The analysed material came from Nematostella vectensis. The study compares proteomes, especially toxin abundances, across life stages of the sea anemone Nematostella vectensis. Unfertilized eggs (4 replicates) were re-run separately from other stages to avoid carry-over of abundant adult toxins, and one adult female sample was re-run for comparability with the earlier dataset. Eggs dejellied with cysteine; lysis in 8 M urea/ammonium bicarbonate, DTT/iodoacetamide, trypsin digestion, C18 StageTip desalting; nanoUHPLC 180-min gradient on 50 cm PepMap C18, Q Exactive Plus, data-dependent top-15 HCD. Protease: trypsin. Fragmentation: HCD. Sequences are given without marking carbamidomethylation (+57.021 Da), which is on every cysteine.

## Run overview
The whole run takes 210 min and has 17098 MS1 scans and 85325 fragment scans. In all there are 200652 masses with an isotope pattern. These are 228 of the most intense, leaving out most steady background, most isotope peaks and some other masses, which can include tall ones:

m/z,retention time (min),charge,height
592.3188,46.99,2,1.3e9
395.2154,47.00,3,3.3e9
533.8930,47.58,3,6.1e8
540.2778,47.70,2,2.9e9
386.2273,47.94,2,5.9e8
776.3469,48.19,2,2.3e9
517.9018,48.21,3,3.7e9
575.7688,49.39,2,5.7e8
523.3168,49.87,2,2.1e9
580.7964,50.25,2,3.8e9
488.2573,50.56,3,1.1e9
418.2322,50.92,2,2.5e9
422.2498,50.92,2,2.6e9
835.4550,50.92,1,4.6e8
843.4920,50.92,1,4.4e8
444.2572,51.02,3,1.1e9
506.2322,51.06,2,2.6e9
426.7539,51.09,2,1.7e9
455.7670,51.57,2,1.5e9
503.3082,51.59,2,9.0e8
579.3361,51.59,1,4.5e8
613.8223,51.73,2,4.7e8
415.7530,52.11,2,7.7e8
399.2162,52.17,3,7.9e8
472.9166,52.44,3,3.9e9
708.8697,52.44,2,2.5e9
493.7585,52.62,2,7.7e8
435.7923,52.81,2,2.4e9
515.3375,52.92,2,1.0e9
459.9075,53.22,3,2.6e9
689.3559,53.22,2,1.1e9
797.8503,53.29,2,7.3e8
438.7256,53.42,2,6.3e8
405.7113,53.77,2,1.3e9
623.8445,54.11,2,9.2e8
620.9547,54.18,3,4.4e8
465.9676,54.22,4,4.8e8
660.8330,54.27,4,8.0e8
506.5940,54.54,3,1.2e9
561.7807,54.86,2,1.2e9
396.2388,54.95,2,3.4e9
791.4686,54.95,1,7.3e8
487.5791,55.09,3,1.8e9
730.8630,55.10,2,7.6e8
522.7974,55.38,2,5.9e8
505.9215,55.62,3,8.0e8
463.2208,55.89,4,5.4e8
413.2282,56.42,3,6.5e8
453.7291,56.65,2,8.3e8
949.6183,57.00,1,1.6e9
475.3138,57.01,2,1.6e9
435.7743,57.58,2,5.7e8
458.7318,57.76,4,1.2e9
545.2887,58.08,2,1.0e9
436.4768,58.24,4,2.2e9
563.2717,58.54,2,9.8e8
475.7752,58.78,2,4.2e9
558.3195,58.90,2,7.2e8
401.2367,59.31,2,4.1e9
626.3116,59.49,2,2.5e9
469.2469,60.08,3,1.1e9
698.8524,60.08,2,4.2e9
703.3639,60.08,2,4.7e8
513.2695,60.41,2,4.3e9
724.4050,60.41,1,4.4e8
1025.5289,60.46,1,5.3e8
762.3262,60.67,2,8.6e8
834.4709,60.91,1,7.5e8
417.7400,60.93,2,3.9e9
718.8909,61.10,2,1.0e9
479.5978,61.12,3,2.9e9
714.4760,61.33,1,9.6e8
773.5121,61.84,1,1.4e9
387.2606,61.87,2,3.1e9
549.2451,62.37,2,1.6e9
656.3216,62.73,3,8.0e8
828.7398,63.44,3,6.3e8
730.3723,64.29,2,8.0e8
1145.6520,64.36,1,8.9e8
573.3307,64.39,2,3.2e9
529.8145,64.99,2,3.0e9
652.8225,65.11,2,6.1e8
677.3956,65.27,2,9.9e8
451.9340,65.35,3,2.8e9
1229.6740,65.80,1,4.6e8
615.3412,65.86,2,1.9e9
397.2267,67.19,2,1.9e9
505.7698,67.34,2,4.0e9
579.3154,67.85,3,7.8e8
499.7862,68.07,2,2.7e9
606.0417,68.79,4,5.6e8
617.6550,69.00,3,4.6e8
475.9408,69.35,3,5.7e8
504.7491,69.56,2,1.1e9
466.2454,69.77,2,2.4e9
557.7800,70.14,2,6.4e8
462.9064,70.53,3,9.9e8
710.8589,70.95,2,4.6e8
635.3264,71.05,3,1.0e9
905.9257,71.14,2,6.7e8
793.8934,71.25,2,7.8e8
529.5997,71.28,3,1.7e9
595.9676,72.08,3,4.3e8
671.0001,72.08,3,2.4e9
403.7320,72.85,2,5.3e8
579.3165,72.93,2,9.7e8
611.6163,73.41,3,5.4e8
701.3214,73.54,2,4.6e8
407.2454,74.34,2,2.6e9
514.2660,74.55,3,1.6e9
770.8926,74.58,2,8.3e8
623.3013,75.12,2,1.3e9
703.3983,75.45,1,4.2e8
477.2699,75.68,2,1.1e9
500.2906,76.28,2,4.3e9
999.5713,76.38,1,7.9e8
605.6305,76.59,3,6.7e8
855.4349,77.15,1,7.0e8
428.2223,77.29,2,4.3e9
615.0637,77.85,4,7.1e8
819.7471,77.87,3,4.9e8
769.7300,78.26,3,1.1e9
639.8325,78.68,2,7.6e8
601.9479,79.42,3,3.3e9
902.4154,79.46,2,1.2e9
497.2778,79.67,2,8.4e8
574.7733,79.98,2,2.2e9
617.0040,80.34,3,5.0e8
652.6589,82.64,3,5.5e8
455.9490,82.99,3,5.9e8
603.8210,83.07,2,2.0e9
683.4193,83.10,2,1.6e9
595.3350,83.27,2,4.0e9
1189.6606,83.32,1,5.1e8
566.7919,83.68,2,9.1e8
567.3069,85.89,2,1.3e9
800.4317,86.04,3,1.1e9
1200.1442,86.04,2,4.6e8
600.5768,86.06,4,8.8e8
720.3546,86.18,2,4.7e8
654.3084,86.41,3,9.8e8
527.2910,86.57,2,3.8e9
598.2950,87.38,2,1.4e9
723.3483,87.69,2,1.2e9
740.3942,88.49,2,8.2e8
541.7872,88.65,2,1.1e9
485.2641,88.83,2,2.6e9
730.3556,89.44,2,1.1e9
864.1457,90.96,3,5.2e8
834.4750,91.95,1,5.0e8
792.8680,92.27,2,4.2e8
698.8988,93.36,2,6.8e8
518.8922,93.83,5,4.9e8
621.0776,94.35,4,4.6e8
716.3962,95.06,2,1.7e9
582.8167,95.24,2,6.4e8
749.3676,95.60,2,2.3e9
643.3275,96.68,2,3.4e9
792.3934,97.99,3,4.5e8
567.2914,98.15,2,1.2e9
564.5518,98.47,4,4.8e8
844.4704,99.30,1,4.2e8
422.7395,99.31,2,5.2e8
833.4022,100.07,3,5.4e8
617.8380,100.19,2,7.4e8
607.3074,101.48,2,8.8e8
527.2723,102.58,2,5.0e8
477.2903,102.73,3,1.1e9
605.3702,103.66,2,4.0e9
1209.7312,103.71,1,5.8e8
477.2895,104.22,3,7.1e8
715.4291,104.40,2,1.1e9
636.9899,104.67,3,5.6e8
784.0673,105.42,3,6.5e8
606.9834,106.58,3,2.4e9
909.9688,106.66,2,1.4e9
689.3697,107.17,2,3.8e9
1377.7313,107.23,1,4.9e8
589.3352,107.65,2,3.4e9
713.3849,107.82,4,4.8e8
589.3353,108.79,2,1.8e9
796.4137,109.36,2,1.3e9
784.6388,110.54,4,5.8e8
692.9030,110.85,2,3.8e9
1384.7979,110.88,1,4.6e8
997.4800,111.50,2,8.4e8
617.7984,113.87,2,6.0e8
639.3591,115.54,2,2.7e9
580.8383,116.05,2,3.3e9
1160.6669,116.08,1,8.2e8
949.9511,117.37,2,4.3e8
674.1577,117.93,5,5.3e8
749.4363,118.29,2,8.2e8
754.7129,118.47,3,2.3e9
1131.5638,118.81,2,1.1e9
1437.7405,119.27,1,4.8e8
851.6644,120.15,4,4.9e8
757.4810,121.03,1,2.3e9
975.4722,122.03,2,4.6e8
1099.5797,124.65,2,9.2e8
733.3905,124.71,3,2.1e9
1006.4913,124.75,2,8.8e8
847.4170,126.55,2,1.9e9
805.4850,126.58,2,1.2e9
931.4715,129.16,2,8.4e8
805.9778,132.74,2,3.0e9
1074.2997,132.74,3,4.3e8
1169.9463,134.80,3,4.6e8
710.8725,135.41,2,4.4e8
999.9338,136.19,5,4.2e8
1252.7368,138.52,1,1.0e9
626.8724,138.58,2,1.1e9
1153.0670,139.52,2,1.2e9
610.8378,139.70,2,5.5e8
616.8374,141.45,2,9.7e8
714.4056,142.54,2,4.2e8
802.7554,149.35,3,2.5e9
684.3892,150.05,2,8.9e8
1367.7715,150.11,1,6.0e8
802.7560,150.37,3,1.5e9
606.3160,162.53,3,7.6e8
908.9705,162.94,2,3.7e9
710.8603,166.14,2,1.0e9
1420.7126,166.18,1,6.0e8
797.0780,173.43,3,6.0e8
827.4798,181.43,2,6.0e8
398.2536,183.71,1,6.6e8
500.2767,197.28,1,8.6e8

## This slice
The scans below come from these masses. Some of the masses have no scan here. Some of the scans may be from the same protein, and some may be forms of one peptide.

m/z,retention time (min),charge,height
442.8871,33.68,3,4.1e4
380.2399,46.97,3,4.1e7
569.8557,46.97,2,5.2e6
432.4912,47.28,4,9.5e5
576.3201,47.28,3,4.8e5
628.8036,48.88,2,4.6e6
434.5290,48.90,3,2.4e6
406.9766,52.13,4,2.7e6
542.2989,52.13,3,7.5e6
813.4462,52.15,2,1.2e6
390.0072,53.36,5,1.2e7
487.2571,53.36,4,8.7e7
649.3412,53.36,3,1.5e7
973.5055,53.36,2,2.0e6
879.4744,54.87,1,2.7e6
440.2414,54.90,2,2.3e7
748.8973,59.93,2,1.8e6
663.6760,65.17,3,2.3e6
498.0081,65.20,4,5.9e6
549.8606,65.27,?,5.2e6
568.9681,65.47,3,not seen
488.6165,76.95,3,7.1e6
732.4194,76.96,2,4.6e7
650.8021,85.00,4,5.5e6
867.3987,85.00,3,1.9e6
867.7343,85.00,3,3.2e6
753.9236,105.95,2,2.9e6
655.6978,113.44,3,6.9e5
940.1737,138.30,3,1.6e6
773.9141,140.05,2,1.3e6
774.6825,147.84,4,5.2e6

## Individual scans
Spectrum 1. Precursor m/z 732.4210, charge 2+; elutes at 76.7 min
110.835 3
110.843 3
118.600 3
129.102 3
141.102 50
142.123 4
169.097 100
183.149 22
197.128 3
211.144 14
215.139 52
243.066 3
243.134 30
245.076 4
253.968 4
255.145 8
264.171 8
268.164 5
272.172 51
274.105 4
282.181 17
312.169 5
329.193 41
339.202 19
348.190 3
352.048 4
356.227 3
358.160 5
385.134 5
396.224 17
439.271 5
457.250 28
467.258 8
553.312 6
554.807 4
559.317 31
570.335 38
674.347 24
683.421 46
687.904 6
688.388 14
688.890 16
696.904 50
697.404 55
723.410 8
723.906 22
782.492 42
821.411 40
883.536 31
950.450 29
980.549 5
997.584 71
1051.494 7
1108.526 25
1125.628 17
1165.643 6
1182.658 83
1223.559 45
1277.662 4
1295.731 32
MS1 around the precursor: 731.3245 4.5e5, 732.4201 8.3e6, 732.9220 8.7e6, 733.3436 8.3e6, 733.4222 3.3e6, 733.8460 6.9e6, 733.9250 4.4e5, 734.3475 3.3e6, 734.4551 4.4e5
Marked peaks:
272.17 → y2
329.19 → y3
457.25 → y4
570.34 → y5
683.42 → y6
782.49 → y7
883.54 → y8
997.58 → y9
1125.63 → y10
1182.66 → y11
1295.73 → y12
696.90 → y13++
169.10 → b2
282.18 → b3
339.20 → b4
467.26 → b5
255.15 → y2-NH3
312.17 → y3-NH3
553.31 → y5-NH3
980.55 → y9-NH3
554.81 → y10-NH3++
1165.64 → y11-NH3
687.90 → y13-H2O++
688.39 → y13-NH3++
264.17 → b3-H2O
141.10 → a2
723.41 → precursor-H2O++
723.91 → precursor-NH3++
183.15 → internal-PL-CO
211.14 → internal-PL
268.16 → internal-PLG
396.22 → internal-PLGQ
688.89 → y13-NH3++ isotope
697.40 → y13++ isotope
Proposed sequence: APLGQNTVLLQGPR (secure, 99%)

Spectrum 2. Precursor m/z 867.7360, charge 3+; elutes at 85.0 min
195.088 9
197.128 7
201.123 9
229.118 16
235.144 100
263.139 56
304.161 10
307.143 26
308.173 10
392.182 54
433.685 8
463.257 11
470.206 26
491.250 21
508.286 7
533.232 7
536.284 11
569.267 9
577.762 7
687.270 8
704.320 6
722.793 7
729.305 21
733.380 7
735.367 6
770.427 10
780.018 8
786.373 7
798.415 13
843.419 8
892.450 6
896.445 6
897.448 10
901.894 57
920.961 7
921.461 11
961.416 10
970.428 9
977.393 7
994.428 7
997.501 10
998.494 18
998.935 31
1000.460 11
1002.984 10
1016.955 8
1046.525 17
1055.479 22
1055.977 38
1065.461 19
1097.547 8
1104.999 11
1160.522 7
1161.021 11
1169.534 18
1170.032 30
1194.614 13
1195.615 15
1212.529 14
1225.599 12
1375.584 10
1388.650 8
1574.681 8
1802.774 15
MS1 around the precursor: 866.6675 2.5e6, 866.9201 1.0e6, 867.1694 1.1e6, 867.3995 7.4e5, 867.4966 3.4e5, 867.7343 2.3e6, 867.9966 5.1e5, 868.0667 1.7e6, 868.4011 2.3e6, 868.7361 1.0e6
Marked peaks:
307.14 → y2
470.21 → y3
569.27 → y4
729.31 → y5
433.69 → y6++
994.43 → y7
1065.46 → y8
533.23 → y8++
1212.53 → y9
1375.58 → y10
1574.68 → y12
1802.77 → y14
901.89 → y14++
970.43 → y15++
998.94 → y16++
1055.48 → y17++
1105.00 → y18++
1169.53 → y19++
780.02 → y19+++
263.14 → b2
392.18 → b3
491.25 → b4
798.42 → b7
1097.55 → b10
1225.60 → b11
1388.65 → b12
977.39 → y7-NH3
1160.52 → y19-H2O++
1161.02 → y19-NH3++
235.14 → a2
463.26 → a4
195.09 → internal-GH
201.12 → internal-VE-CO
229.12 → internal-VE
308.17 → internal-IGH
1055.98 → y17++ isotope
1170.03 → y19++ isotope
Proposed sequence: YVEVIGHPMAQYFAQHCVYCK picked at isotope +1 (secure, 99%)

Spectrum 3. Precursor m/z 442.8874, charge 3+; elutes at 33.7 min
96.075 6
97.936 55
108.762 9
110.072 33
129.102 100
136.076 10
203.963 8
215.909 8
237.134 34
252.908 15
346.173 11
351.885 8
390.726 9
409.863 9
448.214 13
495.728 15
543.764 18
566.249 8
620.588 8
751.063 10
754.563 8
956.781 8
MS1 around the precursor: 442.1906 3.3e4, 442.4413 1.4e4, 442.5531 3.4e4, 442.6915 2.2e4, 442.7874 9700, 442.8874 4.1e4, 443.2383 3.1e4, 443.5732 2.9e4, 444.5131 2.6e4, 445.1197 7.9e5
Marked peaks:
448.21 → y4
346.17 → y6++
495.73 → y9++
237.13 → b2
110.07 → imm(H)
Proposed sequence: VHVSPDDKSGER picked at isotope +1 (probable, 90%)

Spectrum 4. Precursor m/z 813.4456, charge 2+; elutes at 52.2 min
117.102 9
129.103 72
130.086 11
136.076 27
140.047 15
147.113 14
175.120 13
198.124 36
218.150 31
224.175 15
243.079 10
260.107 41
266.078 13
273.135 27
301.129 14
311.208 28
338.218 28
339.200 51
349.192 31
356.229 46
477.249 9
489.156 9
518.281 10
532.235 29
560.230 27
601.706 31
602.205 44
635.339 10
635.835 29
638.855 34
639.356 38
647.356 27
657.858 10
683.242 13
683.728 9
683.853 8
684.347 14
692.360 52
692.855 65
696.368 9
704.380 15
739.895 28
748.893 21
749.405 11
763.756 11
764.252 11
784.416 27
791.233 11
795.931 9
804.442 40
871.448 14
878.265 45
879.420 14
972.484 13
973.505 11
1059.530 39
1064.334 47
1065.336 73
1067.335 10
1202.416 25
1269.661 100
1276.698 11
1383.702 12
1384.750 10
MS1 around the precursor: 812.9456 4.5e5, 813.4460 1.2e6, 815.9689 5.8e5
Marked peaks:
147.11 → y1
218.15 → y2
349.19 → y3
477.25 → y4
647.36 → y6
784.42 → y7
871.45 → y8
972.48 → y9
1059.53 → y10
1269.66 → y12
635.34 → y12++
1383.70 → y13
692.36 → y13++
748.89 → y14++
356.23 → b3
518.28 → b10++
1276.70 → b12
638.86 → b12++
704.38 → b13++
739.90 → b14++
129.10 → y1-H2O
130.09 → y1-NH3
683.85 → y13-NH3++
224.18 → b2-H2O
338.22 → b3-H2O
339.20 → b3-NH3
804.44 → precursor-NH3++
260.11 → internal-QM
635.84 → y12++ isotope
639.36 → b12++ isotope
692.86 → y13++ isotope
Proposed sequence: KLNPLSTSHGLQMAK picked at isotope +1 (secure, 99%)

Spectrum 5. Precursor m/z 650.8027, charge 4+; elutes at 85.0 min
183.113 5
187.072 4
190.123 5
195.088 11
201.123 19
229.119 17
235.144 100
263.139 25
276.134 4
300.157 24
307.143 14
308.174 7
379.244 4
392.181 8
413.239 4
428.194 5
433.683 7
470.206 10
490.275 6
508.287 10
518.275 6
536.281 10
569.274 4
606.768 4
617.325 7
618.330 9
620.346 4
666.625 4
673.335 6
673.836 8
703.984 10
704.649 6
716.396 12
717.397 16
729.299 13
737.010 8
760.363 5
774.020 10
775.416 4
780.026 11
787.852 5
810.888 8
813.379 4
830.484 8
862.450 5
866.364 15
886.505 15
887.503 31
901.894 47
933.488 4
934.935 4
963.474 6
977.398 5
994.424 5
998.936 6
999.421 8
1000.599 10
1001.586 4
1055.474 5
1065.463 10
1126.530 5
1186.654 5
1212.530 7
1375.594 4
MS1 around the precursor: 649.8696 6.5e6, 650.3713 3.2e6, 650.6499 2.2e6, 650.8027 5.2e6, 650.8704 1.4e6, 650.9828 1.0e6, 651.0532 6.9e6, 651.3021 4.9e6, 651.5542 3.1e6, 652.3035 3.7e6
Marked peaks:
307.14 → y2
470.21 → y3
569.27 → y4
729.30 → y5
866.36 → y6
433.68 → y6++
994.42 → y7
1065.46 → y8
1212.53 → y9
606.77 → y9++
1375.59 → y10
787.85 → y12++
901.89 → y14++
998.94 → y16++
1055.47 → y17++
703.98 → y17+++
737.01 → y18+++
780.03 → y19+++
263.14 → b2
392.18 → b3
977.40 → y7-NH3
235.14 → a2
195.09 → internal-GH
201.12 → internal-VE-CO
229.12 → internal-VE
308.17 → internal-IGH
428.19 → internal-PMAQ
Proposed sequence: YVEVIGHPMAQYFAQHCVYCK (secure, 99%)

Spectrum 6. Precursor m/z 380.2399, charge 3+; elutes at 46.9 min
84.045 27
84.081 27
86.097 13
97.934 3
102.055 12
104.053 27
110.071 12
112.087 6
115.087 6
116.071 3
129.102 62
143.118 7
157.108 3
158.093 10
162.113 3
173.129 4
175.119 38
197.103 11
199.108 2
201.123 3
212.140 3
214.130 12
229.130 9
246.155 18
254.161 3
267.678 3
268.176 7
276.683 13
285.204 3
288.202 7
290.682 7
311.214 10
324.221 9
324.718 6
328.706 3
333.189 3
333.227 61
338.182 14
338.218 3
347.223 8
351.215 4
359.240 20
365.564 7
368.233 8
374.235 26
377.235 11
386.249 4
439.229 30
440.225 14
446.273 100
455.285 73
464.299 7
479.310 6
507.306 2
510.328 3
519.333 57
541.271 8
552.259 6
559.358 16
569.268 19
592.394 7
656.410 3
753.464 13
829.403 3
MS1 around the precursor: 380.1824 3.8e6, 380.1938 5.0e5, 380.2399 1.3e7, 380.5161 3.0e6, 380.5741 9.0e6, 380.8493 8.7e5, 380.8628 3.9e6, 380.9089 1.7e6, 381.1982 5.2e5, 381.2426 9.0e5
Marked peaks:
175.12 → y1
246.16 → y2
359.24 → y3
446.27 → y4
559.36 → y5
656.41 → y6
328.71 → y6++
753.46 → y7
377.24 → y7++
455.29 → y8++
519.33 → y9++
386.25 → b3
290.68 → b5++
347.22 → b6++
157.11 → y1-H2O
158.09 → y1-NH3
229.13 → y2-NH3
368.23 → y7-H2O++
510.33 → y9-H2O++
212.14 → b2-H2O
338.22 → b6-H2O++
374.24 → precursor-H2O+++
173.13 → internal-LS-CO
201.12 → internal-LS
254.16 → internal-RP
285.20 → internal-KR
351.22 → internal-RPP
464.30 → internal-RPPL
479.31 → internal-KRPP
84.08 → imm(K-NH3)
86.10 → imm(L/I)
112.09 → imm(R-NH3)
Proposed sequence: TKRPPLSLAR (secure, 99%)

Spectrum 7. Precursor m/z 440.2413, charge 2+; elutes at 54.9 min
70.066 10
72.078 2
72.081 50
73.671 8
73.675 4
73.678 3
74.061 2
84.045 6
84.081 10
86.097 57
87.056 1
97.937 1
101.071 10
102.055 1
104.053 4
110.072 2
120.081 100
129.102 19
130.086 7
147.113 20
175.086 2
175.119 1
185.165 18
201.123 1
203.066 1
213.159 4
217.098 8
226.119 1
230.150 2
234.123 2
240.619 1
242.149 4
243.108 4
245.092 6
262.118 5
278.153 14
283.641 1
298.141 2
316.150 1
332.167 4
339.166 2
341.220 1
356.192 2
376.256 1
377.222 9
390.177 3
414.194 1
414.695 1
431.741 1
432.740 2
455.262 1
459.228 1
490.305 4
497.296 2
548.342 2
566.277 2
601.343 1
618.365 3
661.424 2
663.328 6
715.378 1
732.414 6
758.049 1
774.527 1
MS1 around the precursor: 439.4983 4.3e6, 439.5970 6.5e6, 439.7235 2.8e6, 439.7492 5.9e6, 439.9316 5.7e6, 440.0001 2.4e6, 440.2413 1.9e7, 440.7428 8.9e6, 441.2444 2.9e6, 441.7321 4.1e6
Marked peaks:
147.11 → y1
278.15 → y2
377.22 → y3
490.31 → y4
618.37 → y5
732.41 → y6
262.12 → b2
390.18 → b3
129.10 → y1-H2O
130.09 → y1-NH3
601.34 → y5-NH3
715.38 → y6-NH3
245.09 → b2-NH3
234.12 → a2
185.17 → internal-IV-CO
213.16 → internal-IV
242.15 → internal-QI
243.11 → internal-NQ
341.22 → internal-QIV
356.19 → internal-NQI
455.26 → internal-NQIV
72.08 → imm(V)
84.05 → imm(Q-NH3)
84.08 → imm(K-NH3)
86.10 → imm(L/I)
87.06 → imm(N)
101.07 → imm(Q)
104.05 → imm(M)
120.08 → imm(F)
Proposed sequence: FNQIVMK (secure, 99%)

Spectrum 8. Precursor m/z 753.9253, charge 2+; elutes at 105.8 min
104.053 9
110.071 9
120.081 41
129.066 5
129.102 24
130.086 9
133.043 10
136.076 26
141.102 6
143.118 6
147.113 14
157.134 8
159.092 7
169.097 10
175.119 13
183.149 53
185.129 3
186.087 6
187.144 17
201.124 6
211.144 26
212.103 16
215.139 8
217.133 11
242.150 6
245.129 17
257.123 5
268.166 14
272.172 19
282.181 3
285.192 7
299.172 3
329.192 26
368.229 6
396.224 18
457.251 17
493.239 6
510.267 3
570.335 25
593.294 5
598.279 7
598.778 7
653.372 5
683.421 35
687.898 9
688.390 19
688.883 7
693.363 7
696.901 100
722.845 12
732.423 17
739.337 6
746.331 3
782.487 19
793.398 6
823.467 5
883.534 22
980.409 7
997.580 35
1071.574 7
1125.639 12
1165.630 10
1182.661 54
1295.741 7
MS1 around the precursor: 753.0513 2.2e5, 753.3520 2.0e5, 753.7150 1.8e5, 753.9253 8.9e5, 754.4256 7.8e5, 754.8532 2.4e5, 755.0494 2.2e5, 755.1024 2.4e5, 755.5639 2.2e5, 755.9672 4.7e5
Relative to scan 1, this peptide measures about 43.01 Da heavier. The peaks in common include that scan's y6, y7, y8, y9, y10, y11, y12 and y13++. Moved by the same mass: scan 1's b2 to 212.10, b5 to 510.27.
Marked peaks:
175.12 → y1
272.17 → y2
329.19 → y3
457.25 → y4
570.34 → y5
683.42 → y6
782.49 → y7
883.53 → y8
997.58 → y9
1125.64 → y10
1182.66 → y11
1295.74 → y12
696.90 → y13++
212.10 → b2
510.27 → b5
1165.63 → y11-NH3
687.90 → y13-H2O++
688.39 → y13-NH3++
493.24 → b5-NH3
183.15 → internal-PL-CO
186.09 → internal-GQ
201.12 → internal-TV
211.14 → internal-PL
242.15 → internal-LQ
268.17 → internal-PLG
299.17 → internal-LGQ
396.22 → internal-PLGQ
Proposed sequence: [+43.0058]-APLGQNTVLLQGPR (favoured, 80%)

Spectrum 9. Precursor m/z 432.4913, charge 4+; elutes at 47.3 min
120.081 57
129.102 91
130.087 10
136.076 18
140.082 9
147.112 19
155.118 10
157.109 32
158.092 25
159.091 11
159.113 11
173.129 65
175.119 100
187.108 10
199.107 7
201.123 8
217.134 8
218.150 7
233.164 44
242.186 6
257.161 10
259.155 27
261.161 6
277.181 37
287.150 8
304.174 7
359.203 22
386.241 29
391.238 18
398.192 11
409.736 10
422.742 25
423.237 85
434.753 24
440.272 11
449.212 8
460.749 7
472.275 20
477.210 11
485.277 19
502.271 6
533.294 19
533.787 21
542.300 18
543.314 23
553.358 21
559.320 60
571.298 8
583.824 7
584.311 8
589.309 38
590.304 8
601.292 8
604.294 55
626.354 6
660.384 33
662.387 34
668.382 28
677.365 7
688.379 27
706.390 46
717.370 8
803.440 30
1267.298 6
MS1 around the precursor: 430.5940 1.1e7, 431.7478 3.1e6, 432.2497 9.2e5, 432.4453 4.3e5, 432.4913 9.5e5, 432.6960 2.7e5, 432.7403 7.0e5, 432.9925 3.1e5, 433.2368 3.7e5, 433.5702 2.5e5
Marked peaks:
147.11 → y1
440.27 → y3
553.36 → y4
277.18 → y4++
668.38 → y5
391.24 → y6++
261.16 → y6+++
434.75 → y7++
485.28 → y8++
542.30 → y9++
242.19 → b2
472.28 → b4
543.31 → b5
129.10 → y1-H2O
130.09 → y1-NH3
533.29 → y9-H2O++
533.79 → y9-NH3++
583.82 → y10-H2O++
584.31 → y10-NH3++
626.35 → b6-H2O
Proposed sequence: KITEATNTSIDIHRK (secure, 99%)

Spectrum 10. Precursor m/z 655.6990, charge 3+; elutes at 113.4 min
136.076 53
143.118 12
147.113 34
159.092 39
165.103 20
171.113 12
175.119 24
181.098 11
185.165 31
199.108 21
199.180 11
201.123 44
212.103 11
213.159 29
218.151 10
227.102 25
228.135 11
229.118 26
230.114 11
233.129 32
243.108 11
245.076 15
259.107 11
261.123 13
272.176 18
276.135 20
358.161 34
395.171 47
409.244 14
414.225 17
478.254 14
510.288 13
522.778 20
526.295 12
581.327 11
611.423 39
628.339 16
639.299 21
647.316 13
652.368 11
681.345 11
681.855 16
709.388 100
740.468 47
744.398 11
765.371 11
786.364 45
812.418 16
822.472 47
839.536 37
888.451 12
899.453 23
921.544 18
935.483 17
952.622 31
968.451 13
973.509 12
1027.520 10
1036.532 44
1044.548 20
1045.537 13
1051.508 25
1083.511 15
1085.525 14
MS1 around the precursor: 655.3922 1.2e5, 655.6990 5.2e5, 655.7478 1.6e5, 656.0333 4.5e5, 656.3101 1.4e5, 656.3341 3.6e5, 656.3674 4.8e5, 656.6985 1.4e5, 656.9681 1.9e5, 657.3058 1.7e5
Marked peaks:
147.11 → y1
409.24 → y3
510.29 → y4
581.33 → y5
652.37 → y6
709.39 → y7
822.47 → y8
921.54 → y9
213.16 → b2
526.30 → b5
744.40 → b7
973.51 → b9
1044.55 → b10
1027.52 → b10-NH3
185.17 → a2
136.08 → imm(Y)
Proposed sequence: VLANQFATQAVLGAATYVK (secure, 99%)

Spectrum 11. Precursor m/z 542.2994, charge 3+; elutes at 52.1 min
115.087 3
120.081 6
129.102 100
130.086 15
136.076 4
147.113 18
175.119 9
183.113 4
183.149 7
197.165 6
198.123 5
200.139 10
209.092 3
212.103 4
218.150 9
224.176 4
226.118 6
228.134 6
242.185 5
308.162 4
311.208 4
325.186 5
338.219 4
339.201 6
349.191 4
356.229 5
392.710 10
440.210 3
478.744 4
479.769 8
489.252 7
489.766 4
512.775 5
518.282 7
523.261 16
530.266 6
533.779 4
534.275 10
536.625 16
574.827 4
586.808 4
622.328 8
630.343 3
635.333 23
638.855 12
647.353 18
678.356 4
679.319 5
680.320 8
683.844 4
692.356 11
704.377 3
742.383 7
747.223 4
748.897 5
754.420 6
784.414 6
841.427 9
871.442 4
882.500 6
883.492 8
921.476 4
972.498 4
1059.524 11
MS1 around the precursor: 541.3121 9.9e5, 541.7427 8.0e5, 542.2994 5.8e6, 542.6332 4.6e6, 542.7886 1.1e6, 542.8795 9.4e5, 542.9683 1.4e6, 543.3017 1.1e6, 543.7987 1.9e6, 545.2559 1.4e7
Marked peaks:
147.11 → y1
218.15 → y2
349.19 → y3
647.35 → y6
784.41 → y7
392.71 → y7++
871.44 → y8
972.50 → y9
1059.52 → y10
530.27 → y10++
586.81 → y11++
635.33 → y12++
692.36 → y13++
748.90 → y14++
242.19 → b2
356.23 → b3
518.28 → b10++
574.83 → b11++
638.86 → b12++
704.38 → b13++
129.10 → y1-H2O
130.09 → y1-NH3
200.14 → y2-H2O
683.84 → y13-NH3++
224.18 → b2-H2O
338.22 → b3-H2O
339.20 → b3-NH3
630.34 → b12-NH3++
536.63 → precursor-NH3+++
212.10 → internal-NP
228.13 → internal-LN
325.19 → internal-LNP
Proposed sequence: KLNPLSTSHGLQMAK (secure, 99%)

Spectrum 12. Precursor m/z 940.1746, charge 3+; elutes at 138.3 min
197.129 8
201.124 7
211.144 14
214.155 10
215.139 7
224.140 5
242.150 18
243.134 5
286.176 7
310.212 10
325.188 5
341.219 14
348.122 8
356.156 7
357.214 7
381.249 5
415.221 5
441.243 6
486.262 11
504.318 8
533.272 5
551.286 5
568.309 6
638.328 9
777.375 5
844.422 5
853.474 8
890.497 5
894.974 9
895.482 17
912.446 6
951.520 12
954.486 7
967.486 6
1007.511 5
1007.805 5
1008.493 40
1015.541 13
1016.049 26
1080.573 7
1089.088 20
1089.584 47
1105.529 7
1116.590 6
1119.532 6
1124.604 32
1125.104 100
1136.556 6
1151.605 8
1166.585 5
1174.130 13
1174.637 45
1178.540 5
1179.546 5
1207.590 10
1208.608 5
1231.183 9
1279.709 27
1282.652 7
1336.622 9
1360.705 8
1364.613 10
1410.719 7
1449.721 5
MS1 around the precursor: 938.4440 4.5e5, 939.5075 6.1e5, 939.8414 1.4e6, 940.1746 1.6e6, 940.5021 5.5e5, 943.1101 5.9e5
Marked peaks: none
Proposed sequence: unidentified

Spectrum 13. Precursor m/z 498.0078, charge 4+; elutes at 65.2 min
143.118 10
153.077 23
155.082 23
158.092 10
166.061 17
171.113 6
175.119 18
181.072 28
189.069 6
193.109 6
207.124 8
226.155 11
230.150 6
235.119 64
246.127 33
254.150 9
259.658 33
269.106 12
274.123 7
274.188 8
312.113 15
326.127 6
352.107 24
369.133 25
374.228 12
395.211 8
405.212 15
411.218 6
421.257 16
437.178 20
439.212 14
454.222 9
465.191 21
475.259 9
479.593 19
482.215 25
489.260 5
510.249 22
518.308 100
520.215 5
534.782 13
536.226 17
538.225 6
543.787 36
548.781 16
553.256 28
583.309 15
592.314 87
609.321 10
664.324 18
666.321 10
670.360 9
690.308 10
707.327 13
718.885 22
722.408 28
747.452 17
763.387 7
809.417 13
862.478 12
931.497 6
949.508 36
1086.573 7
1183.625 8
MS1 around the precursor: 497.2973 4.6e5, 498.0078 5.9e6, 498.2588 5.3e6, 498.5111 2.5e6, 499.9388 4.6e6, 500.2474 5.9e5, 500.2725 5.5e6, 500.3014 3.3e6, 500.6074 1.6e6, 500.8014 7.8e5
Marked peaks:
175.12 → y1
274.19 → y2
421.26 → y3
518.31 → y4
259.66 → y4++
747.45 → y6
374.23 → y6++
862.48 → y7
949.51 → y8
475.26 → y8++
1086.57 → y9
543.79 → y9++
1183.63 → y10
592.31 → y10++
395.21 → y10+++
670.36 → y12++
718.89 → y13++
479.59 → y13+++
181.07 → b1
312.11 → b2
369.13 → b3
482.22 → b4
553.26 → b5
707.33 → b7
158.09 → y1-NH3
931.50 → y8-H2O
534.78 → y9-H2O++
583.31 → y10-H2O++
153.08 → a1
454.22 → a4
143.12 → internal-GL-CO
155.08 → internal-PG
171.11 → internal-GL
189.07 → internal-MG
207.12 → internal-PH-CO
226.16 → internal-KP
230.15 → internal-TK
235.12 → internal-PH
254.15 → internal-PGV
437.18 → internal-PHSD
538.23 → internal-PHSDT
666.32 → internal-PHSDTK
Proposed sequence: [+43.0058]-HMGLAPGVPHSDTKPFVR (probable, 90%)

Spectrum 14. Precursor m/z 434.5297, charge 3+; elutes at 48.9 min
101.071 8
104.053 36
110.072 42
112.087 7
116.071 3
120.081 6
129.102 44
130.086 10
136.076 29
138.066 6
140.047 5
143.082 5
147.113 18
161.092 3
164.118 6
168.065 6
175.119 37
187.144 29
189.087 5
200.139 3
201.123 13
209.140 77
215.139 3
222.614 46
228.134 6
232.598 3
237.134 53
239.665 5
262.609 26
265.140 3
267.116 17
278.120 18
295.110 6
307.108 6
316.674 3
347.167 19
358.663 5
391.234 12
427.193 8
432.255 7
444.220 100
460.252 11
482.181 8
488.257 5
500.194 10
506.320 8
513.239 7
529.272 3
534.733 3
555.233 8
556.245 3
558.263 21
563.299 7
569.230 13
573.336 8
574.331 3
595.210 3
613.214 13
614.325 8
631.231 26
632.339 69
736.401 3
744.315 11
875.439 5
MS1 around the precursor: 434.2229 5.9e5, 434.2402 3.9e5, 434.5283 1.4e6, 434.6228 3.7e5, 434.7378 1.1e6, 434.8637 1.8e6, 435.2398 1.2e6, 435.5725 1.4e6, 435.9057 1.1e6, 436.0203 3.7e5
Marked peaks:
175.12 → y1
347.17 → y3
444.22 → y4
222.61 → y4++
558.26 → y5
500.19 → b5
631.23 → b6
744.32 → b7
427.19 → y4-NH3
482.18 → b5-H2O
555.23 → b11-H2O++
104.05 → imm(M)
110.07 → imm(H)
112.09 → imm(R-NH3)
Proposed sequence: MGHSSMLNPGDR (secure, 99%)

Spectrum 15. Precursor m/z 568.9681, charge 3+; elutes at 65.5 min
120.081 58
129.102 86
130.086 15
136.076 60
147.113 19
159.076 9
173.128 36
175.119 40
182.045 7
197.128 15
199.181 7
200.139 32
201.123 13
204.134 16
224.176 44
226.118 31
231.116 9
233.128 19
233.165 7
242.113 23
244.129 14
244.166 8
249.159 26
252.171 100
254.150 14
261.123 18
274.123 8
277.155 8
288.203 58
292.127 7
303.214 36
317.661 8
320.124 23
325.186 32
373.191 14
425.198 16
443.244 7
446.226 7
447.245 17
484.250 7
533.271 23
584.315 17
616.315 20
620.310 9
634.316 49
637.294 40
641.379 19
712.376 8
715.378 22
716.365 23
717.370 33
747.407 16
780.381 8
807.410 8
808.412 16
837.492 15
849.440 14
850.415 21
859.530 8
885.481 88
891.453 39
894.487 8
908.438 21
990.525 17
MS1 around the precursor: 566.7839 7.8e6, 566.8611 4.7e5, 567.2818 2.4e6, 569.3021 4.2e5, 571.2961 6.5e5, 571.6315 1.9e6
Marked peaks:
175.12 → y1
303.21 → y2
533.27 → y4
634.32 → y5
317.66 → y5++
747.41 → y6
891.45 → y8
446.23 → y8++
990.53 → y9
244.13 → b2
616.32 → b5
715.38 → b6
226.12 → b2-H2O
373.19 → internal-ICV
Proposed sequence: DKICVVVGSITDDKR (secure, 99%)

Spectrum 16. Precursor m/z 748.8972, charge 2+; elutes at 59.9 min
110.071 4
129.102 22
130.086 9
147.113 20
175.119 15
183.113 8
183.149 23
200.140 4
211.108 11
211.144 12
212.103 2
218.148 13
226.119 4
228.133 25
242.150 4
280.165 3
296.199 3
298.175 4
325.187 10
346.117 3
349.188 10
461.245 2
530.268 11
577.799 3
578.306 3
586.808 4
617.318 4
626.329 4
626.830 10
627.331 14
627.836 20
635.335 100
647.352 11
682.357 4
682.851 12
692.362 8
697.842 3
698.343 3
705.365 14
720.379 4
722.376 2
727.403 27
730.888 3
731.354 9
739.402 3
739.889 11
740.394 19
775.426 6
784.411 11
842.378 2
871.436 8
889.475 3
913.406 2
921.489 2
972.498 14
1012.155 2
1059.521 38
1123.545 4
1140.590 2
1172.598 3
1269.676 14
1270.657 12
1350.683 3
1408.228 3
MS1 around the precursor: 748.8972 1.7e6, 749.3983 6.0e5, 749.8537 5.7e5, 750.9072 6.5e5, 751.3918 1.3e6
Against scan 11, the neutral mass is about 128.10 Da lighter. Recurring here: that scan's y7, y8, y9, y10, y10++, y11++, y12++ and y13++. Moved by the same mass: scan 11's b3 to 228.13 (b2 here).
Marked peaks:
147.11 → y1
218.15 → y2
349.19 → y3
647.35 → y6
784.41 → y7
871.44 → y8
972.50 → y9
1059.52 → y10
530.27 → y10++
1172.60 → y11
586.81 → y11++
1269.68 → y12
635.34 → y12++
692.36 → y13++
228.13 → b2
325.19 → b3
1350.68 → b13
129.10 → y1-H2O
130.09 → y1-NH3
577.80 → y11-H2O++
578.31 → y11-NH3++
626.33 → y12-H2O++
626.83 → y12-NH3++
211.11 → b2-NH3
200.14 → a2
739.89 → precursor-H2O++
740.39 → precursor-NH3++
183.15 → internal-PL-CO
211.14 → internal-PL
212.10 → internal-NP
242.15 → internal-LQ
280.17 → internal-PLS-H2O
298.18 → internal-PLS
110.07 → imm(H)
627.33 → y12-NH3++ isotope
627.84 → y12-NH3++ 2nd isotope
Proposed sequence: LNPLSTSHGLQMAK (secure, 99%)

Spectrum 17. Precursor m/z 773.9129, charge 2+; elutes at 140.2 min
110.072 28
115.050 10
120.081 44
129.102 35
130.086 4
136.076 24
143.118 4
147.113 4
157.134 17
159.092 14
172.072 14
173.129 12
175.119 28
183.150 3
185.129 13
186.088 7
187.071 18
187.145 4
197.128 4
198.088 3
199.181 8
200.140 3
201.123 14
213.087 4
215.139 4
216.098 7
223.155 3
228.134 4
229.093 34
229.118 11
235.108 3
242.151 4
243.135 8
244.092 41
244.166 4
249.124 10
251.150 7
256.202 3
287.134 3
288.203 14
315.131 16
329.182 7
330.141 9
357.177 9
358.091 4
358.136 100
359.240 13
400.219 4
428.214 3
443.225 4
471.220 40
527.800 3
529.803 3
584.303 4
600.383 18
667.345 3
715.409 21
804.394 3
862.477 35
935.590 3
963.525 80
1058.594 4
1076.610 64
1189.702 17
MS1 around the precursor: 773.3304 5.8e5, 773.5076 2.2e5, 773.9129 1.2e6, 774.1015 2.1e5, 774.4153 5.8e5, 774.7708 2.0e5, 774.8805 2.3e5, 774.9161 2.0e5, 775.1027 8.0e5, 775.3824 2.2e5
Marked peaks:
175.12 → y1
288.20 → y2
359.24 → y3
600.38 → y5
715.41 → y6
862.48 → y7
963.53 → y8
1076.61 → y9
1189.70 → y10
115.05 → b1
172.07 → b2
229.09 → b3
358.14 → b4
471.22 → b5
584.30 → b6
1058.59 → y9-H2O
529.80 → y9-H2O++
667.35 → b7-H2O
330.14 → a4
443.23 → a5
157.13 → internal-LA-CO
185.13 → internal-LA
187.07 → internal-GE
187.15 → internal-LT-CO
197.13 → internal-LT-H2O
215.14 → internal-LT
216.10 → internal-DQ-CO
242.15 → internal-QL
243.14 → internal-EI
244.09 → internal-DQ
249.12 → internal-TF
357.18 → internal-DQL
428.21 → internal-DQLA
120.08 → imm(F)
Proposed sequence: [+43.0058]-AGGEILTFDQLALR (probable, 90%)

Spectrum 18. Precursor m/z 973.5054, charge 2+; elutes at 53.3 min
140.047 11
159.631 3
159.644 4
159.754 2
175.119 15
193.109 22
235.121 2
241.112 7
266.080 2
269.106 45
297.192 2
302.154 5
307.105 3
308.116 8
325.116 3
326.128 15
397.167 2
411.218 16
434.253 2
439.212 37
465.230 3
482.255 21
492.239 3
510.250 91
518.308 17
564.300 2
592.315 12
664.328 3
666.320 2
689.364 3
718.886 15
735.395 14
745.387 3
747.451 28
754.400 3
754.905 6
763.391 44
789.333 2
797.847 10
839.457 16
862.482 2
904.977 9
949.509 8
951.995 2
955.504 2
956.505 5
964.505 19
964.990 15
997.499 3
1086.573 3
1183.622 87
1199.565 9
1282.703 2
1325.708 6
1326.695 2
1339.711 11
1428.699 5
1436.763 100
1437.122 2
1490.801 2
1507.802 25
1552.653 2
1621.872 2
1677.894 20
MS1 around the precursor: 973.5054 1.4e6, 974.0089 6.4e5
Against scan 13, the neutral mass is about 43.01 Da lighter. Recurring here: that scan's y4, y6, y7, y8, y9, y10, y10++ and y13++. Moved by the same mass: scan 13's b2 to 269.11, b3 to 326.13, b4 to 439.21, b5 to 510.25, b7 to 664.33.
Marked peaks:
175.12 → y1
518.31 → y4
747.45 → y6
862.48 → y7
949.51 → y8
1086.57 → y9
1183.62 → y10
592.32 → y10++
1339.71 → y12
1436.76 → y13
718.89 → y13++
1507.80 → y14
754.40 → y14++
1677.89 → y16
839.46 → y16++
904.98 → y17++
269.11 → b2
326.13 → b3
439.21 → b4
510.25 → b5
664.33 → b7
763.39 → b8
997.50 → b10
1199.57 → b12
1428.70 → b14
308.12 → b3-H2O
492.24 → b5-H2O
745.39 → b8-H2O
241.11 → a2
411.22 → a4
482.26 → a5
735.40 → a8
964.51 → precursor-H2O++
964.99 → precursor-NH3++
235.12 → internal-PH
302.15 → internal-MGL
666.32 → internal-PHSDTK
754.91 → y14++ isotope
Proposed sequence: HMGLAPGVPHSDTKPFVR (secure, 99%)

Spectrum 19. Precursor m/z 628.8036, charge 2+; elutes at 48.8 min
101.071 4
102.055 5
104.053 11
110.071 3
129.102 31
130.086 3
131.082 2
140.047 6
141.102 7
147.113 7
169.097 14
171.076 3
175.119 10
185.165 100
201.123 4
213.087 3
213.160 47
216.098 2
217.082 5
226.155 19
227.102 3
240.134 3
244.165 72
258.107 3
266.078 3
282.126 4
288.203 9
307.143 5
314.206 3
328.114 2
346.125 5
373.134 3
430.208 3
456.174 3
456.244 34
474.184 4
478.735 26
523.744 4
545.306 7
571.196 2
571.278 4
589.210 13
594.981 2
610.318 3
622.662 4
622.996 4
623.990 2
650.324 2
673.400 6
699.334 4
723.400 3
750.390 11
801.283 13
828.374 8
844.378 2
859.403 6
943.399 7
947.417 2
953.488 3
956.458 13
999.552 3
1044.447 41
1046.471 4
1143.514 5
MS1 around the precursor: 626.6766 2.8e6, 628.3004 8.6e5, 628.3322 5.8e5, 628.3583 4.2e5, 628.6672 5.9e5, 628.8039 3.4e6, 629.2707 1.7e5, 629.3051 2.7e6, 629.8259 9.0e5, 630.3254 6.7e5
Marked peaks:
147.11 → y1
244.17 → y2
456.24 → y4
699.33 → y6
828.37 → y7
943.40 → y8
1044.45 → y9
1143.51 → y10
213.16 → b2
314.21 → b3
129.10 → y1-H2O
130.09 → y1-NH3
226.16 → y2-H2O
185.17 → a2
201.12 → internal-VT
213.09 → internal-DP
217.08 → internal-TD
258.11 → internal-EQ
328.11 → internal-DPD
346.13 → internal-TDE
373.13 → internal-DEQ
456.17 → internal-QDPD
474.18 → internal-TDEQ
101.07 → imm(Q)
102.06 → imm(E)
Proposed sequence: IVTDEQDPDPK (secure, 99%)
Apparently also in the isolation window: TGPKPELTEEQKQEIR, charge 3, m/z 628.33; its peaks: y1 175.12, y2 288.20, y4 545.31, b6 610.32, y5 673.40, b7 723.40, b9 953.49

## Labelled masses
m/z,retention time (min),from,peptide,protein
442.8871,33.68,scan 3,VHVSPDDKSGER picked at isotope +1,K Homology domain-containing protein (A7SUX0)
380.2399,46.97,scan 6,TKRPPLSLAR,Large ribosomal subunit protein uL15/eL18 domain-containing protein (A7RJH9)
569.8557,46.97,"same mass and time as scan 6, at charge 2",TKRPPLSLAR,Large ribosomal subunit protein uL15/eL18 domain-containing protein (A7RJH9)
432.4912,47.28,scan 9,KITEATNTSIDIHRK,K Homology domain-containing protein (A7SUX0)
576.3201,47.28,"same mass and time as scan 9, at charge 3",KITEATNTSIDIHRK,K Homology domain-containing protein (A7SUX0)
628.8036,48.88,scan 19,IVTDEQDPDPK,K Homology domain-containing protein (A7SUX0)
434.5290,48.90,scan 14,MGHSSMLNPGDR,K Homology domain-containing protein (A7SUX0)
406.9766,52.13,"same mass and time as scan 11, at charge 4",KLNPLSTSHGLQMAK,Ras-related C3 botulinum toxin substrate 1 (A7SMN7)
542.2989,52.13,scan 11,KLNPLSTSHGLQMAK,Ras-related C3 botulinum toxin substrate 1 (A7SMN7)
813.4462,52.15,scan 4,KLNPLSTSHGLQMAK picked at isotope +1,Ras-related C3 botulinum toxin substrate 1 (A7SMN7)
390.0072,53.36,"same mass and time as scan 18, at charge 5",HMGLAPGVPHSDTKPFVR,Large ribosomal subunit protein uL15/eL18 domain-containing protein (A7RJH9)
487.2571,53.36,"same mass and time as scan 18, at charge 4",HMGLAPGVPHSDTKPFVR,Large ribosomal subunit protein uL15/eL18 domain-containing protein (A7RJH9)
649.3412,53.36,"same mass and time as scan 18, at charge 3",HMGLAPGVPHSDTKPFVR,Large ribosomal subunit protein uL15/eL18 domain-containing protein (A7RJH9)
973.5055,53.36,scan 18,HMGLAPGVPHSDTKPFVR,Large ribosomal subunit protein uL15/eL18 domain-containing protein (A7RJH9)
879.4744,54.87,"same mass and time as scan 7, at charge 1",FNQIVMK,Large ribosomal subunit protein uL15/eL18 domain-containing protein (A7RJH9)
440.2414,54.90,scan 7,FNQIVMK,Large ribosomal subunit protein uL15/eL18 domain-containing protein (A7RJH9)
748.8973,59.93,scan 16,LNPLSTSHGLQMAK,Ras-related C3 botulinum toxin substrate 1 (A7SMN7)
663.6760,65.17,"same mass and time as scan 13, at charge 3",[+43.0058]-HMGLAPGVPHSDTKPFVR,Large ribosomal subunit protein uL15/eL18 domain-containing protein (A7RJH9)
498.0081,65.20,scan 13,[+43.0058]-HMGLAPGVPHSDTKPFVR,Large ribosomal subunit protein uL15/eL18 domain-containing protein (A7RJH9)
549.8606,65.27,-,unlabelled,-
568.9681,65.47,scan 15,DKICVVVGSITDDKR,Large ribosomal subunit protein uL15/eL18 domain-containing protein (A7RJH9)
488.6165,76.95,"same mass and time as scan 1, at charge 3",APLGQNTVLLQGPR,Large ribosomal subunit protein uL15/eL18 domain-containing protein (A7RJH9)
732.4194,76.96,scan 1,APLGQNTVLLQGPR,Large ribosomal subunit protein uL15/eL18 domain-containing protein (A7RJH9)
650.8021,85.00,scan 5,YVEVIGHPMAQYFAQHCVYCK,K Homology domain-containing protein (A7SUX0)
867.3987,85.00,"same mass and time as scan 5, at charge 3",YVEVIGHPMAQYFAQHCVYCK,K Homology domain-containing protein (A7SUX0)
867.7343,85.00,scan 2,YVEVIGHPMAQYFAQHCVYCK picked at isotope +1,K Homology domain-containing protein (A7SUX0)
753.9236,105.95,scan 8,[+43.0058]-APLGQNTVLLQGPR (uncertain),"Large ribosomal subunit protein uL15/eL18 domain-containing protein (A7RJH9), if the peptide is right"
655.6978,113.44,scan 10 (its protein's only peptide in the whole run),VLANQFATQAVLGAATYVK,Pyrroline-5-carboxylate reductase (A7SC14) (rests on one peptide)
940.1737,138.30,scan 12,unlabelled,-
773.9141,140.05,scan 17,[+43.0058]-AGGEILTFDQLALR,Large ribosomal subunit protein uL15/eL18 domain-containing protein (A7RJH9)
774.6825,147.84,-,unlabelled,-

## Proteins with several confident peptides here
- Scans 1, 6, 7, 13, 15, 17 and 18: 6 peptides of Large ribosomal subunit protein uL15/eL18 domain-containing protein (NEMVEDRAFT_v1g236404, A7RJH9). These scans cover residues 43-49, 56-65, 77-91, 116-143 and 151-168 of its 188 residues. Scan 8 may belong here too.
- Scans 2, 3, 5, 9, 14 and 19: 5 peptides of K Homology domain-containing protein (NEMVEDRAFT_v1g247556, A7SUX0). These scans cover residues 101-115, 202-213, 359-391 and 453-463 of its 853 residues.
- Scans 4, 11 and 16: 2 peptides of Ras-related C3 botulinum toxin substrate 1 (NEMVEDRAFT_v1g172175, A7SMN7). These scans cover residues 133-147 of its 192 residues.